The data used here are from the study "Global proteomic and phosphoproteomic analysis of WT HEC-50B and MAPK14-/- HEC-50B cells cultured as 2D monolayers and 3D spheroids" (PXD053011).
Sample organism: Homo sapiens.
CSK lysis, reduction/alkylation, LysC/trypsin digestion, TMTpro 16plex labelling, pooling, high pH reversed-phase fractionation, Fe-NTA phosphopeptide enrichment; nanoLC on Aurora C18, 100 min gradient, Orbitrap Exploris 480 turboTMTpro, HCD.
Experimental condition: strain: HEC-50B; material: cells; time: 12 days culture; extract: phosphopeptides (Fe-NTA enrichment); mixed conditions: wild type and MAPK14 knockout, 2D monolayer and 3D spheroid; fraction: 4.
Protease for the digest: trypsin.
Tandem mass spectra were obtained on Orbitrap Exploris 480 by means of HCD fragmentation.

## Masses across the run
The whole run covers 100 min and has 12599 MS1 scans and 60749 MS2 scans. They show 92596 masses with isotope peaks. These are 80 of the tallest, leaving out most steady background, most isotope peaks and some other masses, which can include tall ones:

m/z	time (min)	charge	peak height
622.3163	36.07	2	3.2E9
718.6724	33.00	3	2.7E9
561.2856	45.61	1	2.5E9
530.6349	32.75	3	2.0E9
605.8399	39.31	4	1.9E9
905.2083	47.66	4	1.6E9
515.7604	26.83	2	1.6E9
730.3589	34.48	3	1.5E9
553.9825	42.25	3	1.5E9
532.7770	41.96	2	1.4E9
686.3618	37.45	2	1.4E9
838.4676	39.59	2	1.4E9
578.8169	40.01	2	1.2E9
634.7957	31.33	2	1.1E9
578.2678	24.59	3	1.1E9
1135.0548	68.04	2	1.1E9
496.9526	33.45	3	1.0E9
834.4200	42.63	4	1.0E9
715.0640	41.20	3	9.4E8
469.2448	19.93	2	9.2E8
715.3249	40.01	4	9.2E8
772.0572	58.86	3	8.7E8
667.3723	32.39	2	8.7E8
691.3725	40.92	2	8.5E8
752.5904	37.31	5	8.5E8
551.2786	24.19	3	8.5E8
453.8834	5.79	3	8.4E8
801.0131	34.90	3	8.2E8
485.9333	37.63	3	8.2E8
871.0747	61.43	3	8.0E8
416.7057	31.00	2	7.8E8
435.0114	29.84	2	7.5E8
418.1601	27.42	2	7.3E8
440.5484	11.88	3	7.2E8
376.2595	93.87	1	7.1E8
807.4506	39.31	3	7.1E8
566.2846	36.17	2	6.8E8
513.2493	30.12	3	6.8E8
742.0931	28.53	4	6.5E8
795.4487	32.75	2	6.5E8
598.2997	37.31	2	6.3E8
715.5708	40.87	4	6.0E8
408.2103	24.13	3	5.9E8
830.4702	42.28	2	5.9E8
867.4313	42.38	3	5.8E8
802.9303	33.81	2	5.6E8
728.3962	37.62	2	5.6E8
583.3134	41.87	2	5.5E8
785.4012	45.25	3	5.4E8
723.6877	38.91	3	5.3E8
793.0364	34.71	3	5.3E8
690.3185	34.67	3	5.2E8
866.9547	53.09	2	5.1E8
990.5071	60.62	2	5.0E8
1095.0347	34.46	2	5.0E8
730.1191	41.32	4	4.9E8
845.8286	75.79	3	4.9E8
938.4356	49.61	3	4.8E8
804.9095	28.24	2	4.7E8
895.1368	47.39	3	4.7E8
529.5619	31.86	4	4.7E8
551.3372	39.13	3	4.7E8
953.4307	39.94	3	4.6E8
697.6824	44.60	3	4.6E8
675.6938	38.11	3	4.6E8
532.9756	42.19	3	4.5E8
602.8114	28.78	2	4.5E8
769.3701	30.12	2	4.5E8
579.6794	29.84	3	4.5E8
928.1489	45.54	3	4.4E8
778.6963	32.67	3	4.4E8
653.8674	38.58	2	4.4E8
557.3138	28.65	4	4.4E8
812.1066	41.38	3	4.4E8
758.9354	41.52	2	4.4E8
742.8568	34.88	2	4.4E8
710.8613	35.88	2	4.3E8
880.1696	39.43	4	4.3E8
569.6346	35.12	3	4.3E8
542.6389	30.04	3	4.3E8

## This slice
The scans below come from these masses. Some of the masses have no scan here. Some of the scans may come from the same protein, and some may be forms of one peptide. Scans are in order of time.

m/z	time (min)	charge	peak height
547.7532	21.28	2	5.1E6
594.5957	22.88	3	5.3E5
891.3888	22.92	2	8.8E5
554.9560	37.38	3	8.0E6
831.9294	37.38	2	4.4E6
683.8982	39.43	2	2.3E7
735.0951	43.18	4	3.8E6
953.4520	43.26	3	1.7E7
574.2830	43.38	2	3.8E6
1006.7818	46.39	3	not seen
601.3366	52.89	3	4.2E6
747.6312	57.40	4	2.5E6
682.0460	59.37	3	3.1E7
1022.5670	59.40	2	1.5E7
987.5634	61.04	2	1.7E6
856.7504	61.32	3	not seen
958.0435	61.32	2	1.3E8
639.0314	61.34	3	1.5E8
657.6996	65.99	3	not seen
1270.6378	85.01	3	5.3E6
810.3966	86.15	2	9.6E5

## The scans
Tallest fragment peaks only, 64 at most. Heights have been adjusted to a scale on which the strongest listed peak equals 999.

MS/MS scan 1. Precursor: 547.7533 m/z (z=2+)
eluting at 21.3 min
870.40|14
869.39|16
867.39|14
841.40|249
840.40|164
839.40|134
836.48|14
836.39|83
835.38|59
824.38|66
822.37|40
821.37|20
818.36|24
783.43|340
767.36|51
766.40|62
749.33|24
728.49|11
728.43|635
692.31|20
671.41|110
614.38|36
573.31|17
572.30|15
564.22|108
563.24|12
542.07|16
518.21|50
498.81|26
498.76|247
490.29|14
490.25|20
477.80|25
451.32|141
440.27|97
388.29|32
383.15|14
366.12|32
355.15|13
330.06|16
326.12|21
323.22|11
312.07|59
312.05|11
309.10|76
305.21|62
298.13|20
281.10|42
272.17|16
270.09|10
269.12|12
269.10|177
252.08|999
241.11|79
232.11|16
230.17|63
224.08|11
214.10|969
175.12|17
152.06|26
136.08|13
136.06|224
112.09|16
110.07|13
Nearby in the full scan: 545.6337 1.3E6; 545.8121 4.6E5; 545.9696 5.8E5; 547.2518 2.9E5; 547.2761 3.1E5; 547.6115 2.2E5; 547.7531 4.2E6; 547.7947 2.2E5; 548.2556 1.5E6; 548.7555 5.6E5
Annotation: imm R-17 = 112.09; y1 = 175.12; b2-17 = 269.12; y2 = 272.17; y4-98 = 440.27; parent-98(2+) = 498.76
Best hit: [+42.0106]-SRPSSVS[+79.9663]PR (moderate) or [+42.0106]-S[+79.9663]RPSSVSPR (very weak)
Too few site-determining ions to place the modification firmly.

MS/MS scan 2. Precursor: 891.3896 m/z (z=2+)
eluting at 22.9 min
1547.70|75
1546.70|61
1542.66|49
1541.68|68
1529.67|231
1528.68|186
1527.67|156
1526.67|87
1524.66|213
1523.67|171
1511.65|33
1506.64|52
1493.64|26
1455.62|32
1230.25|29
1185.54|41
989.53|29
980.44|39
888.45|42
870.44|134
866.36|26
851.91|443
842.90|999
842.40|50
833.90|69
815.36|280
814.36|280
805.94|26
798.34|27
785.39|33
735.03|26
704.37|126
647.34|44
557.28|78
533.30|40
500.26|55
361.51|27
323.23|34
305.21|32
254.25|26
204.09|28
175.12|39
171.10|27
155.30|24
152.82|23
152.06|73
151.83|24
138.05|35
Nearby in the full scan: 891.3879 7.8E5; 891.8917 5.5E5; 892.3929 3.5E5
Annotation: y1 = 175.12; intact tag = 305.21; y6 = 500.26; b4 = 533.30; y7 = 557.28; b6 = 647.34; b7 = 704.37; y9 = 814.36; y9 isotope = 815.36; parent-98(2+) = 842.40; b9-98 = 870.44; y11-98 = 980.44
Best hit: [+304.2071]-GGGGGGGPS[+79.9663]PC[+57.0215]GPGGGGR (strong)

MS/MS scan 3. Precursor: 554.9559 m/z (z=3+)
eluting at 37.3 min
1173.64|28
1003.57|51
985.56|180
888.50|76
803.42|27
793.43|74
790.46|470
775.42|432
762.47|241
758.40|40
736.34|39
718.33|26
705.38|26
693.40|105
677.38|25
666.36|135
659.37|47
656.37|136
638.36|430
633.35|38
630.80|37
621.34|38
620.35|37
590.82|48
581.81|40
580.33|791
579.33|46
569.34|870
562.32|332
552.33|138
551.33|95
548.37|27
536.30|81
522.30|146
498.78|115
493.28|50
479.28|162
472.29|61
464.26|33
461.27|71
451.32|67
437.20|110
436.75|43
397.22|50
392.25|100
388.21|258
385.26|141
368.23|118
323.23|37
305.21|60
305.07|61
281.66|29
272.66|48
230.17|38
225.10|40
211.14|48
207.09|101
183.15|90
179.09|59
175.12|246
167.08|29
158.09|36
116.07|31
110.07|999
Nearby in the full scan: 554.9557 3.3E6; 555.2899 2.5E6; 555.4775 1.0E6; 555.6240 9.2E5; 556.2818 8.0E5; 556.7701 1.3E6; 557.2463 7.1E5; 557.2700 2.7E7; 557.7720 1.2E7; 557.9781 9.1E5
Annotation: imm H = 110.07; y1-17 = 158.09; y1 = 175.12; internal-PL-28 = 183.15; internal-PL = 211.14; internal-HS[+79.9663] = 305.07; intact tag = 305.21; y3-17 = 368.23; y3 = 385.26; y7-98(2+) = 388.21; b1 = 392.25; y7(2+) = 437.20; b2-18 = 461.27; b6(2+) = 464.26; y4 = 472.29; b2 = 479.28; y9-98(2+) = 493.28; b7-98(2+) = 498.78; parent-98(3+) = 522.30; y5-18 = 551.33; a3 = 552.33; b3-18 = 562.32; y5 = 569.34; b3 = 580.33; b9-98(2+) = 590.82; b9-18(2+) = 630.80; y6-98 = 638.36; b4-18 = 659.37; b4 = 677.38; y6-18 = 718.33; y6 = 736.34; a5 = 762.47; y7-98 = 775.42; b5 = 790.46; y8-98 = 888.50; y9-98 = 985.56; y11-98 = 1173.64
Best hit: [+304.2071]-SSTPLHS[+79.9663]PSPIR (very strong)

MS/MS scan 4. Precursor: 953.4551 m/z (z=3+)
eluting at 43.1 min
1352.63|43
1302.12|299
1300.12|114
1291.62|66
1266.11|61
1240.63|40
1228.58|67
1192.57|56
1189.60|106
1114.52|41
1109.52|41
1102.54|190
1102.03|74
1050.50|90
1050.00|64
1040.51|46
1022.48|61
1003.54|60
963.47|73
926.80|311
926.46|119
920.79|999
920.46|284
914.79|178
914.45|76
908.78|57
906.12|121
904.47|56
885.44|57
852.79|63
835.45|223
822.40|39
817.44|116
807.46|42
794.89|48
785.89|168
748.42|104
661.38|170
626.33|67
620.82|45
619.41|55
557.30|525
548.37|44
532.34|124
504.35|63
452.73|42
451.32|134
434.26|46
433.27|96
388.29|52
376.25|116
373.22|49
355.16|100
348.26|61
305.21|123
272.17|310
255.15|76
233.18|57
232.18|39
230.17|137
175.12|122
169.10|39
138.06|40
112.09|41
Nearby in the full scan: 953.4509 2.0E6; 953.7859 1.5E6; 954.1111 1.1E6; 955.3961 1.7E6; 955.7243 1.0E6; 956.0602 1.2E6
Annotation: imm R-17 = 112.09; internal-PA = 169.10; y1 = 175.12; y2-17 = 255.15; y2 = 272.17; intact tag = 305.21; a1 = 348.26; internal-PAAD = 355.16; y3 = 373.22; b1 = 376.25; b2 = 433.27; a3 = 504.35; b3 = 532.34; y5 = 557.30; y6-98 = 626.33; b4 = 661.38; b5 = 748.42; y14-98(2+) = 785.89; a6 = 807.46; b6-18 = 817.44; b6 = 835.45; parent-98(3+) = 920.46; parent-98(3+) isotope = 920.79; b8 = 1003.54; y20-98(2+) = 1050.00; y20-98(2+) isotope = 1050.50; b19-98(2+) = 1102.03; b19-98(2+) isotope = 1102.54; y21-98(2+) = 1114.52; b10 = 1189.60; y23-98(2+) = 1192.57
Best hit: [+304.2071]-AGVESSPAADTTELSPC[+57.0215]RS[+79.9663]PSTPR at M+1 (moderate) or [+304.2071]-AGVESSPAADTTELS[+79.9663]PC[+57.0215]RSPSTPR at M+1 (very weak)
Too few site-determining ions to place the modification firmly.

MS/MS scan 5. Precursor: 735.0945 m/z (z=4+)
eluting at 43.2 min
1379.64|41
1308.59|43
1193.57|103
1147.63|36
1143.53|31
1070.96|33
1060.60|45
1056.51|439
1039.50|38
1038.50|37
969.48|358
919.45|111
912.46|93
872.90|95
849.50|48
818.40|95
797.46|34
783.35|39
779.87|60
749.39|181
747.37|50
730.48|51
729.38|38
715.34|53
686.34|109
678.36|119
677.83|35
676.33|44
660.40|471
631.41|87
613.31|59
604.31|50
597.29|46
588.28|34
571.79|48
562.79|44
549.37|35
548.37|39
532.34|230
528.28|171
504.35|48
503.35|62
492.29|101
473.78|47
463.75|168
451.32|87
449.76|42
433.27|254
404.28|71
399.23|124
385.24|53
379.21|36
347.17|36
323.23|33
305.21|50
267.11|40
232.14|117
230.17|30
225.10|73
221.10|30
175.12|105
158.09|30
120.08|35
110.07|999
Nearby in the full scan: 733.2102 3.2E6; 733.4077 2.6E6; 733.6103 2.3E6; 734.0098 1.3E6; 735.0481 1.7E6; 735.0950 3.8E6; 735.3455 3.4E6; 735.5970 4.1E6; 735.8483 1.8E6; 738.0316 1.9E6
Annotation: imm H = 110.07; imm F = 120.08; y1-17 = 158.09; y1 = 175.12; internal-HS = 225.10; internal-HE = 267.11; intact tag = 305.21; y3 = 379.21; b4(2+) = 399.23; b1 = 433.27; b5(2+) = 463.75; y4 = 492.29; a2 = 504.35; b6(2+) = 528.28; b2 = 532.34; b7-18(2+) = 562.79; b7(2+) = 571.79; y11-18(2+) = 588.28; y11(2+) = 597.29; y5-17 = 604.31; b8-18(2+) = 613.31; b3 = 660.40; b9-18(2+) = 677.83; y6 = 678.36; b10(2+) = 715.34; y7 = 749.39; b11(2+) = 779.87; y15(2+) = 783.35; b4 = 797.46; b13(2+) = 872.90; y8 = 912.46; y9 = 969.48; y10 = 1056.51; y20(2+) = 1070.96; y11 = 1193.57; y12 = 1308.59; y13 = 1379.64
Best hit: [+304.2071]-QVQHEESTEGEADHSGYAGELGFR (very strong)

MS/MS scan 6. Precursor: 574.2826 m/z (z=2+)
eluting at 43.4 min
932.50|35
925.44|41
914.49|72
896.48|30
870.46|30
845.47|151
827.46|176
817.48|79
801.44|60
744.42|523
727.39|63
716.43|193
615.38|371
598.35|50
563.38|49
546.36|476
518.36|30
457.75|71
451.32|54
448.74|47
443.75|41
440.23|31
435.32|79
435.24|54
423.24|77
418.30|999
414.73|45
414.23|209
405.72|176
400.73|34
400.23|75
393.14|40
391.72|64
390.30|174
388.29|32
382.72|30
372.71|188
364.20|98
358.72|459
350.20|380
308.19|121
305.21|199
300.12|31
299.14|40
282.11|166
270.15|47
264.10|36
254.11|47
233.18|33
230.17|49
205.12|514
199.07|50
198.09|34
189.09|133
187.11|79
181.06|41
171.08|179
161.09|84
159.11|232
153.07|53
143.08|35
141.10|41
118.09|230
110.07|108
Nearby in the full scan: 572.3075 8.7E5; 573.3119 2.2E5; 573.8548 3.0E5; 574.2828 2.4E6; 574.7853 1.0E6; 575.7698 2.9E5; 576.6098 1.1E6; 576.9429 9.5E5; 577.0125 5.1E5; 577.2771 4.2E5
Annotation: y1 = 118.09; internal-TS-28 = 161.09; internal-TS-18 = 171.08; y2-18 = 187.11; internal-TS = 189.09; y2 = 205.12; intact tag = 305.21; a1 = 390.30; b1 = 418.30; a2 = 518.36; b2 = 546.36; b3-98 = 615.38; b4-98 = 744.42; b5-98 = 845.47; b5-18 = 925.44; b6-98 = 932.50
Best hit: [+304.2071]-LQS[+79.9663]ETSV (very strong)

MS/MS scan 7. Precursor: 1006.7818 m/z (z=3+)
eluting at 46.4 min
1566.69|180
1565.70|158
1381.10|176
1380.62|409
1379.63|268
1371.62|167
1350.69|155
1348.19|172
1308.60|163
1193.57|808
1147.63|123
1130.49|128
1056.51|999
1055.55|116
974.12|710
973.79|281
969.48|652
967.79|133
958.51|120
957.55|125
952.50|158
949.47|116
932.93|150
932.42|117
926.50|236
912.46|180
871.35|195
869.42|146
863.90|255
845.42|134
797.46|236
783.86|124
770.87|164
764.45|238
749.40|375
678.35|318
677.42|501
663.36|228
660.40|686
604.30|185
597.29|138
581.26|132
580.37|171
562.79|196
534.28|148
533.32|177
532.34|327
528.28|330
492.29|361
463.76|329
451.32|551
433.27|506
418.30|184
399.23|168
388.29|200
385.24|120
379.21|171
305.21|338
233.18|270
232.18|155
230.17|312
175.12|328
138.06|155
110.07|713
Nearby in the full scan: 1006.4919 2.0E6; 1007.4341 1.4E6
Annotation: imm H = 110.07; y1 = 175.12; intact tag = 305.21; y3 = 379.21; b4(2+) = 399.23; b1 = 433.27; b5(2+) = 463.76; y4 = 492.29; b6(2+) = 528.28; b2 = 532.34; b7-98(2+) = 562.79; y11(2+) = 597.29; y5-17 = 604.30; b3 = 660.40; y6 = 678.35; y7 = 749.40; b11-98(2+) = 770.87; b4 = 797.46; b13-98(2+) = 863.90; y8 = 912.46; b5 = 926.50; b14-98(2+) = 932.42; b14-98(2+) isotope = 932.93; y9 = 969.48; parent-98(3+) = 973.79; parent-98(3+) isotope = 974.12; b6 = 1055.55; y10 = 1056.51; y21-98(2+) = 1130.49; y11 = 1193.57; y12 = 1308.60; y13 = 1379.63; y15 = 1565.70; y15 isotope = 1566.69
Best hit: [+304.2071]-QVQHEES[+79.9663]TEGEADHSGYAGELGFR at M+1 (strong) or [+304.2071]-QVQHEEST[+79.9663]EGEADHSGYAGELGFR at M+1 (very weak)
Too few site-determining ions to place the modification firmly.

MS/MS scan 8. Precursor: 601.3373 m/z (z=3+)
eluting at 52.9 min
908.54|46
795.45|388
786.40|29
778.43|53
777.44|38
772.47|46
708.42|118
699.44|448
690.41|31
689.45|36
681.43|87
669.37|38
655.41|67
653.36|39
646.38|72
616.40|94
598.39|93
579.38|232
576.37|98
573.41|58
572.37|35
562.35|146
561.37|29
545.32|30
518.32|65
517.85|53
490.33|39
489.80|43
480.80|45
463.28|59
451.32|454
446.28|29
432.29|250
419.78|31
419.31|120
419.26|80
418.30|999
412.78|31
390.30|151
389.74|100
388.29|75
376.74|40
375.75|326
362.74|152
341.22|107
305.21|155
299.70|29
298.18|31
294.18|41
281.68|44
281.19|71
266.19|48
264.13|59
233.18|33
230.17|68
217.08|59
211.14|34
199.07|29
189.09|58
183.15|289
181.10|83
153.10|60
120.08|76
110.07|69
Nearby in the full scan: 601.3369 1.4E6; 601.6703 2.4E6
Annotation: internal-PI-28 = 183.15; internal-SE-28 = 189.09; internal-SE-18 = 199.07; internal-PI = 211.14; internal-SE = 217.08; y2-17(2+) = 281.68; internal-PIS = 298.18; intact tag = 305.21; a1 = 390.30; b1 = 418.30; y1 = 451.32; y2-18 = 561.37; y2-17 = 562.35; y2 = 579.38; b3-18 = 598.39; b3 = 616.40; y3-18 = 690.41; b4-98 = 699.44; y3 = 708.42; y4-18 = 777.44; y4-17 = 778.43; y4 = 795.45; y5 = 908.54
Best hit: [+304.2071]-LPTT[+79.9663]PISEQK[+304.2071] (strong)

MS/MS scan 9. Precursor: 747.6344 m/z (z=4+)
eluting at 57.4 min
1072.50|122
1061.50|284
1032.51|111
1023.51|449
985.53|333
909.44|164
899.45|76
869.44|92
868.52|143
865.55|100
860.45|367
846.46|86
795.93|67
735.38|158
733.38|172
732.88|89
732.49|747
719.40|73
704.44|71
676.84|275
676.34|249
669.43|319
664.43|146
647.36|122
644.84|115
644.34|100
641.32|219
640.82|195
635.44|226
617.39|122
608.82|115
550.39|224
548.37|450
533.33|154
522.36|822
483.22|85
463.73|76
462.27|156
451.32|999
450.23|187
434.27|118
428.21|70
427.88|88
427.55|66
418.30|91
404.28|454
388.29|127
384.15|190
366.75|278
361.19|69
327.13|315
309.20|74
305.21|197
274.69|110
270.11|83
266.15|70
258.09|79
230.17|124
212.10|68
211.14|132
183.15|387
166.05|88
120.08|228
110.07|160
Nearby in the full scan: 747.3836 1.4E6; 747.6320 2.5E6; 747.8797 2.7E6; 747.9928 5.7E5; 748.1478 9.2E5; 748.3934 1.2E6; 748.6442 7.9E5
Annotation: internal-PPA = 266.15; y2(2+) = 274.69; intact tag = 305.21; y3-98(2+) = 309.20; b1 = 404.28; y5(2+) = 450.23; y1 = 451.32; internal-PPAPV = 462.27; y2 = 548.37; y3-98 = 617.39; b4 = 669.43; b6 = 865.55; y5 = 899.45
Best hit: [+304.2071]-VPPAPVPC[+57.0215]PPPS[+79.9663]PGPSAVPSS[+79.9663]PK[+304.2071] (weak) or [+304.2071]-VPPAPVPC[+57.0215]PPPSPGPS[+79.9663]AVPSS[+79.9663]PK[+304.2071] (very weak)
Too few site-determining ions to place the modification firmly.

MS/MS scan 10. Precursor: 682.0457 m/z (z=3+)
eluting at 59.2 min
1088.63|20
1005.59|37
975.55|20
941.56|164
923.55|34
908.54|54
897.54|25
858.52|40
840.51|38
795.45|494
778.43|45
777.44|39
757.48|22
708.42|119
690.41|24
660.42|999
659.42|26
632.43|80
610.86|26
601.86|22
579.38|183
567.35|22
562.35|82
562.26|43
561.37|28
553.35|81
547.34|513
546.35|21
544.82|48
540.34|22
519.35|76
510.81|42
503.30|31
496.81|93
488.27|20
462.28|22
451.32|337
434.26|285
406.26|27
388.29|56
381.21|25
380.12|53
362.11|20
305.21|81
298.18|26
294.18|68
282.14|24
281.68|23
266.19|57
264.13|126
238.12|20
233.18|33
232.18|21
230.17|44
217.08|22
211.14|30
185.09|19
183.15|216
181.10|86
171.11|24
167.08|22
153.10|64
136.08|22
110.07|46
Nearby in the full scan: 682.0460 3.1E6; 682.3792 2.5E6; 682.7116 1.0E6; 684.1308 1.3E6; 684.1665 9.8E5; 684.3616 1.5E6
Against scan 8, the neutral mass is about 242.13 Da heavier. Recurring here: that scan's y1, y2, y3, y4 and y5. Shifted by that mass: that scan's b1 to 660.42 (b3 here), b3 to 858.52 (b5 here).
Annotation: internal-LP-28 = 183.15; internal-LP = 211.14; internal-SE = 217.08; y2-17(2+) = 281.68; internal-PIS = 298.18; intact tag = 305.21; internal-PTT[+79.9663]-18 = 362.11; internal-PTT[+79.9663] = 380.12; a1 = 406.26; b1 = 434.26; y1 = 451.32; y6(2+) = 503.30; a2 = 519.35; y7-98(2+) = 544.82; b2 = 547.34; y2-18 = 561.37; y2-17 = 562.35; y2 = 579.38; a3 = 632.43; b3 = 660.42; y3-18 = 690.41; y3 = 708.42; b4 = 757.48; y4-18 = 777.44; y4-17 = 778.43; y4 = 795.45; b5-18 = 840.51; b5 = 858.52; y5 = 908.54; b6-98 = 941.56; y6 = 1005.59; y7-98 = 1088.63
Best hit: [+304.2071]-EILPTT[+79.9663]PISEQK[+304.2071] (very strong)

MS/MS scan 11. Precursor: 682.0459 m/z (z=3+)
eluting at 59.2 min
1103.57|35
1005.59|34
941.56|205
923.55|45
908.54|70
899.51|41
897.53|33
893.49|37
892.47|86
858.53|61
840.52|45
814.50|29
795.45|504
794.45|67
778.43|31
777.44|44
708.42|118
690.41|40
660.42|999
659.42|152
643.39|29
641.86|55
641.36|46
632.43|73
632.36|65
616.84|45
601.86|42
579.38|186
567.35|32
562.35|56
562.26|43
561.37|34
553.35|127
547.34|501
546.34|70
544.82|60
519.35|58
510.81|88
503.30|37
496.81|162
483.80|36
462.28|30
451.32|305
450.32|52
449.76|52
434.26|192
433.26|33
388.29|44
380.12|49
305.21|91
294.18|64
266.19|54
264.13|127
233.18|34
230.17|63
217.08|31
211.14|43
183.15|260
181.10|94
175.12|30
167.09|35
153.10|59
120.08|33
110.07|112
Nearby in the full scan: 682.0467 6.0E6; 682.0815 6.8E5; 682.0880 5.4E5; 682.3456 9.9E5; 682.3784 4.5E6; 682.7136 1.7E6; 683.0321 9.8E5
Same precursor as scan 10 and at about the same time. The peaks in common include scan 10's b5, y1, y2, y3, y4, y5, y6 and y6(2+).
Annotation: internal-LP-28 = 183.15; internal-LP = 211.14; internal-SE = 217.08; intact tag = 305.21; internal-PTT[+79.9663] = 380.12; b1 = 434.26; y1 = 451.32; y6(2+) = 503.30; a2 = 519.35; y7-98(2+) = 544.82; b2 = 547.34; y2-18 = 561.37; y2-17 = 562.35; y2 = 579.38; a3 = 632.43; b3 = 660.42; y3-18 = 690.41; y3 = 708.42; y4-18 = 777.44; y4-17 = 778.43; y4 = 795.45; b5-18 = 840.52; b5 = 858.53; y5 = 908.54; b6-98 = 941.56; y6 = 1005.59
Best hit: [+304.2071]-EILPTT[+79.9663]PISEQK[+304.2071] (very strong)

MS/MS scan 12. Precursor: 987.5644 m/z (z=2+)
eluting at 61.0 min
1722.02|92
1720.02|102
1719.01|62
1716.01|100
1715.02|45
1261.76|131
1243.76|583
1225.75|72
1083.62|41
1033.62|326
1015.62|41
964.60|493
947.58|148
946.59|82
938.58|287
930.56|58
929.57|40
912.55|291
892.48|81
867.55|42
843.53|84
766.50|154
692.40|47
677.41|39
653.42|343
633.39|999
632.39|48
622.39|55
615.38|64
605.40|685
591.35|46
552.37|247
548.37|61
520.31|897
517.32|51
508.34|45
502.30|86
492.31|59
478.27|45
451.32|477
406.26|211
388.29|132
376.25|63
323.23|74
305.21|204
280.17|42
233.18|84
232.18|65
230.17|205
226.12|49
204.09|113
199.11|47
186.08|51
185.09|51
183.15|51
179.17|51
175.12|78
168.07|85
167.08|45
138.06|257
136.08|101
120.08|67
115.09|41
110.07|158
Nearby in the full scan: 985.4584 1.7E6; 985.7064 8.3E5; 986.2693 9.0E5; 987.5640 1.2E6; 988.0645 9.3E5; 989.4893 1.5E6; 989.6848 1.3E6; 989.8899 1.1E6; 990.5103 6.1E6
Annotation: internal-PT = 199.11; intact tag = 305.21; b1 = 406.26; y1 = 451.32; a2 = 492.31; b2-18 = 502.30; y7-98(2+) = 517.32; b2 = 520.31; y2 = 552.37; a3 = 605.40; b3-18 = 615.38; y9-98(2+) = 622.39; b3 = 633.39; y3 = 653.42; y4 = 766.50; b5 = 843.53; y5 = 867.55; b6-98 = 912.55; parent-98(2+) = 938.58; y6-18 = 946.59; y6 = 964.60; y7-98 = 1033.62; y9-98 = 1243.76
Best hit: [+304.2071]-TNIPLS[+79.9663]PTLTTK[+304.2071] (very strong)

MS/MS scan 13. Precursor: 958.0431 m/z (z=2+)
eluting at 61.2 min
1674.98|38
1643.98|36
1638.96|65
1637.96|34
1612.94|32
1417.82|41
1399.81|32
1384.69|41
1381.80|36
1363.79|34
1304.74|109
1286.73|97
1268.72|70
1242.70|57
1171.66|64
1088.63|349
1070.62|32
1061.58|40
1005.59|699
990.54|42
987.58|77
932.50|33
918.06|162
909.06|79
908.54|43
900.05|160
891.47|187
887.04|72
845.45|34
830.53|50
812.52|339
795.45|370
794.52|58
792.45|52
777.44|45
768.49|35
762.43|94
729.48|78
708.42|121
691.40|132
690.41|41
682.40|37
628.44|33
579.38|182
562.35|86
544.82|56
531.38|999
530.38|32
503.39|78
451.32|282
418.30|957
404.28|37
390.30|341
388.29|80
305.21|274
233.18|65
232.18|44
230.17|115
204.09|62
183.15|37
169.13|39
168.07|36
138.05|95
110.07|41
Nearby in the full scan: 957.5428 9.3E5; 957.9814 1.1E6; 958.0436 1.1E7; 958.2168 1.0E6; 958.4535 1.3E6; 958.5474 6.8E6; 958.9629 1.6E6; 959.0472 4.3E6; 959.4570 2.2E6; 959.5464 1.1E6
Against scan 8, this peptide measures about 113.08 Da heavier. Recurring here: scan 8's b1, y1, y2, y3, y4 and y5. Shifted by that mass: that scan's b3 to 729.48 (b4 here).
Annotation: intact tag = 305.21; a1 = 390.30; b1 = 418.30; y1 = 451.32; a2 = 503.39; b2 = 531.38; y7-98(2+) = 544.82; y2-17 = 562.35; y2 = 579.38; b3 = 628.44; y3-18 = 690.41; y3-17 = 691.40; y3 = 708.42; b4 = 729.48; y4-18 = 777.44; y4 = 795.45; b5-98 = 812.52; y5 = 908.54; parent-98(2+) = 909.06; y6-18 = 987.58; y6 = 1005.59; y7-98 = 1088.63; y9-98 = 1286.73; y10-98 = 1399.81
Best hit: [+304.2071]-ILPTT[+79.9663]PISEQK[+304.2071] (very strong)

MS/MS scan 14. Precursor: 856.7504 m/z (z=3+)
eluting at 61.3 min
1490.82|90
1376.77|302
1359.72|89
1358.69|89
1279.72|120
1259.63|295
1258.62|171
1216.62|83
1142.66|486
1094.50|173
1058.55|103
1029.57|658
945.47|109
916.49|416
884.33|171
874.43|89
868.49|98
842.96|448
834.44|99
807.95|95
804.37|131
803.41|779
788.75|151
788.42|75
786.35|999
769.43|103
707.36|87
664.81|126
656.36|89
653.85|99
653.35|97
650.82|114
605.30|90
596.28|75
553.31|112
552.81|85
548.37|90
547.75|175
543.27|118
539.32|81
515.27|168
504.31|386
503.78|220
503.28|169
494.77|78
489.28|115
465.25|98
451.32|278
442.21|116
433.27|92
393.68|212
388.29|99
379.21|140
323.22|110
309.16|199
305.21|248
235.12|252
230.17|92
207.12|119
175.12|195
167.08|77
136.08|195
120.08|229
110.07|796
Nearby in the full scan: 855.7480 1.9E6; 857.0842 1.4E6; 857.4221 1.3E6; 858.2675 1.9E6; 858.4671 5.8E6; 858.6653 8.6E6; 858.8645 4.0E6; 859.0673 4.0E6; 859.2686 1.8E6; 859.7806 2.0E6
Annotation: imm H = 110.07; imm F = 120.08; y1 = 175.12; internal-PH-28 = 207.12; internal-PH = 235.12; intact tag = 305.21; internal-PPN = 309.16; y3 = 379.21; b4-98(2+) = 393.68; b5-98(2+) = 442.21; b1 = 465.25; internal-PPNPH = 543.27; b7-98(2+) = 547.75; b8-98(2+) = 596.28; y5 = 605.30; internal-PPNPHL = 656.36; b9-98(2+) = 664.81; b4-98 = 786.35; y7 = 803.41; y15(2+) = 842.96; b4 = 884.33; y8 = 916.49; y9 = 1029.57; b7-98 = 1094.50; y10 = 1142.66; y11 = 1279.72; y12 = 1376.77; y13 = 1490.82
Best hit: [+304.2071]-C[+57.0215]HS[+79.9663]DPPNPHLIIPTPEGFR (very strong)

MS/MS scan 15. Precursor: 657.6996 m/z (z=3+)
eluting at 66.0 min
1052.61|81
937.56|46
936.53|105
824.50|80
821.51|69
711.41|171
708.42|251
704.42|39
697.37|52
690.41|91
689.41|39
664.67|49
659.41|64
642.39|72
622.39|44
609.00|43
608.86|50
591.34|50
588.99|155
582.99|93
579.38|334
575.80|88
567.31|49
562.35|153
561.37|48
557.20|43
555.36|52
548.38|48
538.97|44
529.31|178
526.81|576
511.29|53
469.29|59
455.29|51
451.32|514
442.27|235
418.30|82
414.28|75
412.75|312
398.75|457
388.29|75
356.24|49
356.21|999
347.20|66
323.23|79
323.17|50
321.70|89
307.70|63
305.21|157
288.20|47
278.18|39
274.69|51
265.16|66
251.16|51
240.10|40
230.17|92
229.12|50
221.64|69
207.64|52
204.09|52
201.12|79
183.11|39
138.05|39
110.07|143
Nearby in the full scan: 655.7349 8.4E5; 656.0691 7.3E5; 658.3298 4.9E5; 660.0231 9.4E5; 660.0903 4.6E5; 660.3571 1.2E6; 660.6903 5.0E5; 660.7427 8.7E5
Annotation: imm H = 110.07; internal-SL-18 = 183.11; internal-SL = 201.12; b1(2+) = 221.64; internal-LD = 229.12; b2(2+) = 265.16; intact tag = 305.21; b3(2+) = 321.70; b4-98(2+) = 356.21; b5-98(2+) = 412.75; a1 = 414.28; b1 = 442.27; y1 = 451.32; b6-98(2+) = 469.29; b2-18 = 511.29; b7-98(2+) = 526.81; b2 = 529.31; y2-18 = 561.37; y2-17 = 562.35; b7(2+) = 575.80; y2 = 579.38; b3 = 642.39; y3-18 = 690.41; y3 = 708.42; b4-98 = 711.41; y4 = 821.51; b5-98 = 824.50; y5 = 936.53; b7-98 = 1052.61
Best hit: [+304.2071]-HSLS[+79.9663]LLDLEQK[+304.2071] (very strong)

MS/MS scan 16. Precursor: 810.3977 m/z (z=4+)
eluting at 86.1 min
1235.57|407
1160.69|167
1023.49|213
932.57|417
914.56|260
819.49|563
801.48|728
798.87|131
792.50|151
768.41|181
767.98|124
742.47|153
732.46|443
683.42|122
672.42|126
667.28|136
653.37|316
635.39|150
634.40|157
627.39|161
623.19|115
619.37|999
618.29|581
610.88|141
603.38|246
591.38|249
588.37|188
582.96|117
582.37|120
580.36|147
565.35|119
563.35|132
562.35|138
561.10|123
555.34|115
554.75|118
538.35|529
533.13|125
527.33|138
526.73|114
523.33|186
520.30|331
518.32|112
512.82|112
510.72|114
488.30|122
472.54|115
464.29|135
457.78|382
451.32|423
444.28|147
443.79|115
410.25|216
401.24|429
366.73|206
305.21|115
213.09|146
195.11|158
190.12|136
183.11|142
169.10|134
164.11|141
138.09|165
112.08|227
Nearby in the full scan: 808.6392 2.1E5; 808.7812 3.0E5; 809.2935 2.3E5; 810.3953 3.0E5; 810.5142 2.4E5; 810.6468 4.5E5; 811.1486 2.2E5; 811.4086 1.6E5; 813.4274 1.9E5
Annotation: internal-PD = 213.09; intact tag = 305.21; y1 = 451.32; b3 = 520.30; y2 = 538.35; a4 = 591.38; y9-98(2+) = 618.29; b4 = 619.37; y3 = 653.37; y9(2+) = 667.28; b5 = 732.46; y4 = 768.41; b6-18 = 801.48; b6 = 819.49; b7-18 = 914.56; b7 = 932.57; y7-98 = 1023.49; b9 = 1160.69; y9-98 = 1235.57
Best hit: [+304.2071]-TGGVLSLIDC[+57.0215]TLIEEPDAS[+79.9663]DDDSK[+304.2071] (very strong)

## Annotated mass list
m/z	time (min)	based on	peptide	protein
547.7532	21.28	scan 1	[+42.0106]-SRPSSVS[+79.9663]PR (site uncertain)	YTHDC2
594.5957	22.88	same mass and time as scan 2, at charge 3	[+304.2071]-GGGGGGGPS[+79.9663]PC[+57.0215]GPGGGGR	YTHDC2
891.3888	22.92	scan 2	[+304.2071]-GGGGGGGPS[+79.9663]PC[+57.0215]GPGGGGR	YTHDC2
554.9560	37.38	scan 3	[+304.2071]-SSTPLHS[+79.9663]PSPIR	BAG3
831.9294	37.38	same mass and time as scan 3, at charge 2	[+304.2071]-SSTPLHS[+79.9663]PSPIR	BAG3
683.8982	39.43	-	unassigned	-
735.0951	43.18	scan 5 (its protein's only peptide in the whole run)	[+304.2071]-QVQHEESTEGEADHSGYAGELGFR	UFD1 (rests on one peptide)
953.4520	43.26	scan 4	[+304.2071]-AGVESSPAADTTELSPC[+57.0215]RS[+79.9663]PSTPR at M+1 (site uncertain)	RASGRF2
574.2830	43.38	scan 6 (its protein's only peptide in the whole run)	[+304.2071]-LQS[+79.9663]ETSV	VANGL1 (or a close relative) (rests on one peptide)
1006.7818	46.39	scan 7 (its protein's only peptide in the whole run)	[+304.2071]-QVQHEES[+79.9663]TEGEADHSGYAGELGFR at M+1 (site uncertain)	UFD1 (rests on one peptide)
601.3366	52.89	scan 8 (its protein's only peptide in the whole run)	[+304.2071]-LPTT[+79.9663]PISEQK[+304.2071]	RPS3 (rests on one peptide)
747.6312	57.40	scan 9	[+304.2071]-VPPAPVPC[+57.0215]PPPS[+79.9663]PGPSAVPSS[+79.9663]PK[+304.2071] (site uncertain)	BAG3
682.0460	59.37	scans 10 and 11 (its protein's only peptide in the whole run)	[+304.2071]-EILPTT[+79.9663]PISEQK[+304.2071]	RPS3 (rests on one peptide)
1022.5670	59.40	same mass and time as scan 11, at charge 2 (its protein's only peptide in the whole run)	[+304.2071]-EILPTT[+79.9663]PISEQK[+304.2071]	RPS3 (rests on one peptide)
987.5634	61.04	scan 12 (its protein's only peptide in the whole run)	[+304.2071]-TNIPLS[+79.9663]PTLTTK[+304.2071]	MBD5 (rests on one peptide)
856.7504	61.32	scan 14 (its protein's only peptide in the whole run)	[+304.2071]-C[+57.0215]HS[+79.9663]DPPNPHLIIPTPEGFR	MAP3K4 (rests on one peptide)
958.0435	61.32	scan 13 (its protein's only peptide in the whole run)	[+304.2071]-ILPTT[+79.9663]PISEQK[+304.2071]	RPS3 (rests on one peptide)
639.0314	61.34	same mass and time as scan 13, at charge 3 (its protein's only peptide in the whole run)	[+304.2071]-ILPTT[+79.9663]PISEQK[+304.2071]	RPS3 (rests on one peptide)
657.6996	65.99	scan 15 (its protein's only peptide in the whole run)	[+304.2071]-HSLS[+79.9663]LLDLEQK[+304.2071]	PEX3 (rests on one peptide)
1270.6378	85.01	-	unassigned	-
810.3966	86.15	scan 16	[+304.2071]-TGGVLSLIDC[+57.0215]TLIEEPDAS[+79.9663]DDDSK[+304.2071]	RASGRF2

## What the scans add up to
- Scans 1 and 2: 2 peptides of 3'-5' RNA helicase YTHDC2 (YTHDC2, Q9H6S0). These scans cover residues 2-10 and 15-32 of its 1430 residues.
- Scans 3 and 9: 2 peptides of BAG family molecular chaperone regulator 3 (BAG3, O95817). These scans cover residues 283-294 and 366-388 of its 575 residues.
- Scans 4 and 16: 2 peptides of Ras-specific guanine nucleotide-releasing factor 2 (RASGRF2, O14827). These scans cover residues 518-541 and 834-857 of its 1237 residues.
- Scans 8, 10, 11 and 13: 3 peptides of Small ribosomal subunit protein uS3 (RPS3, P23396). These scans cover residues 216-227 of its 243 residues.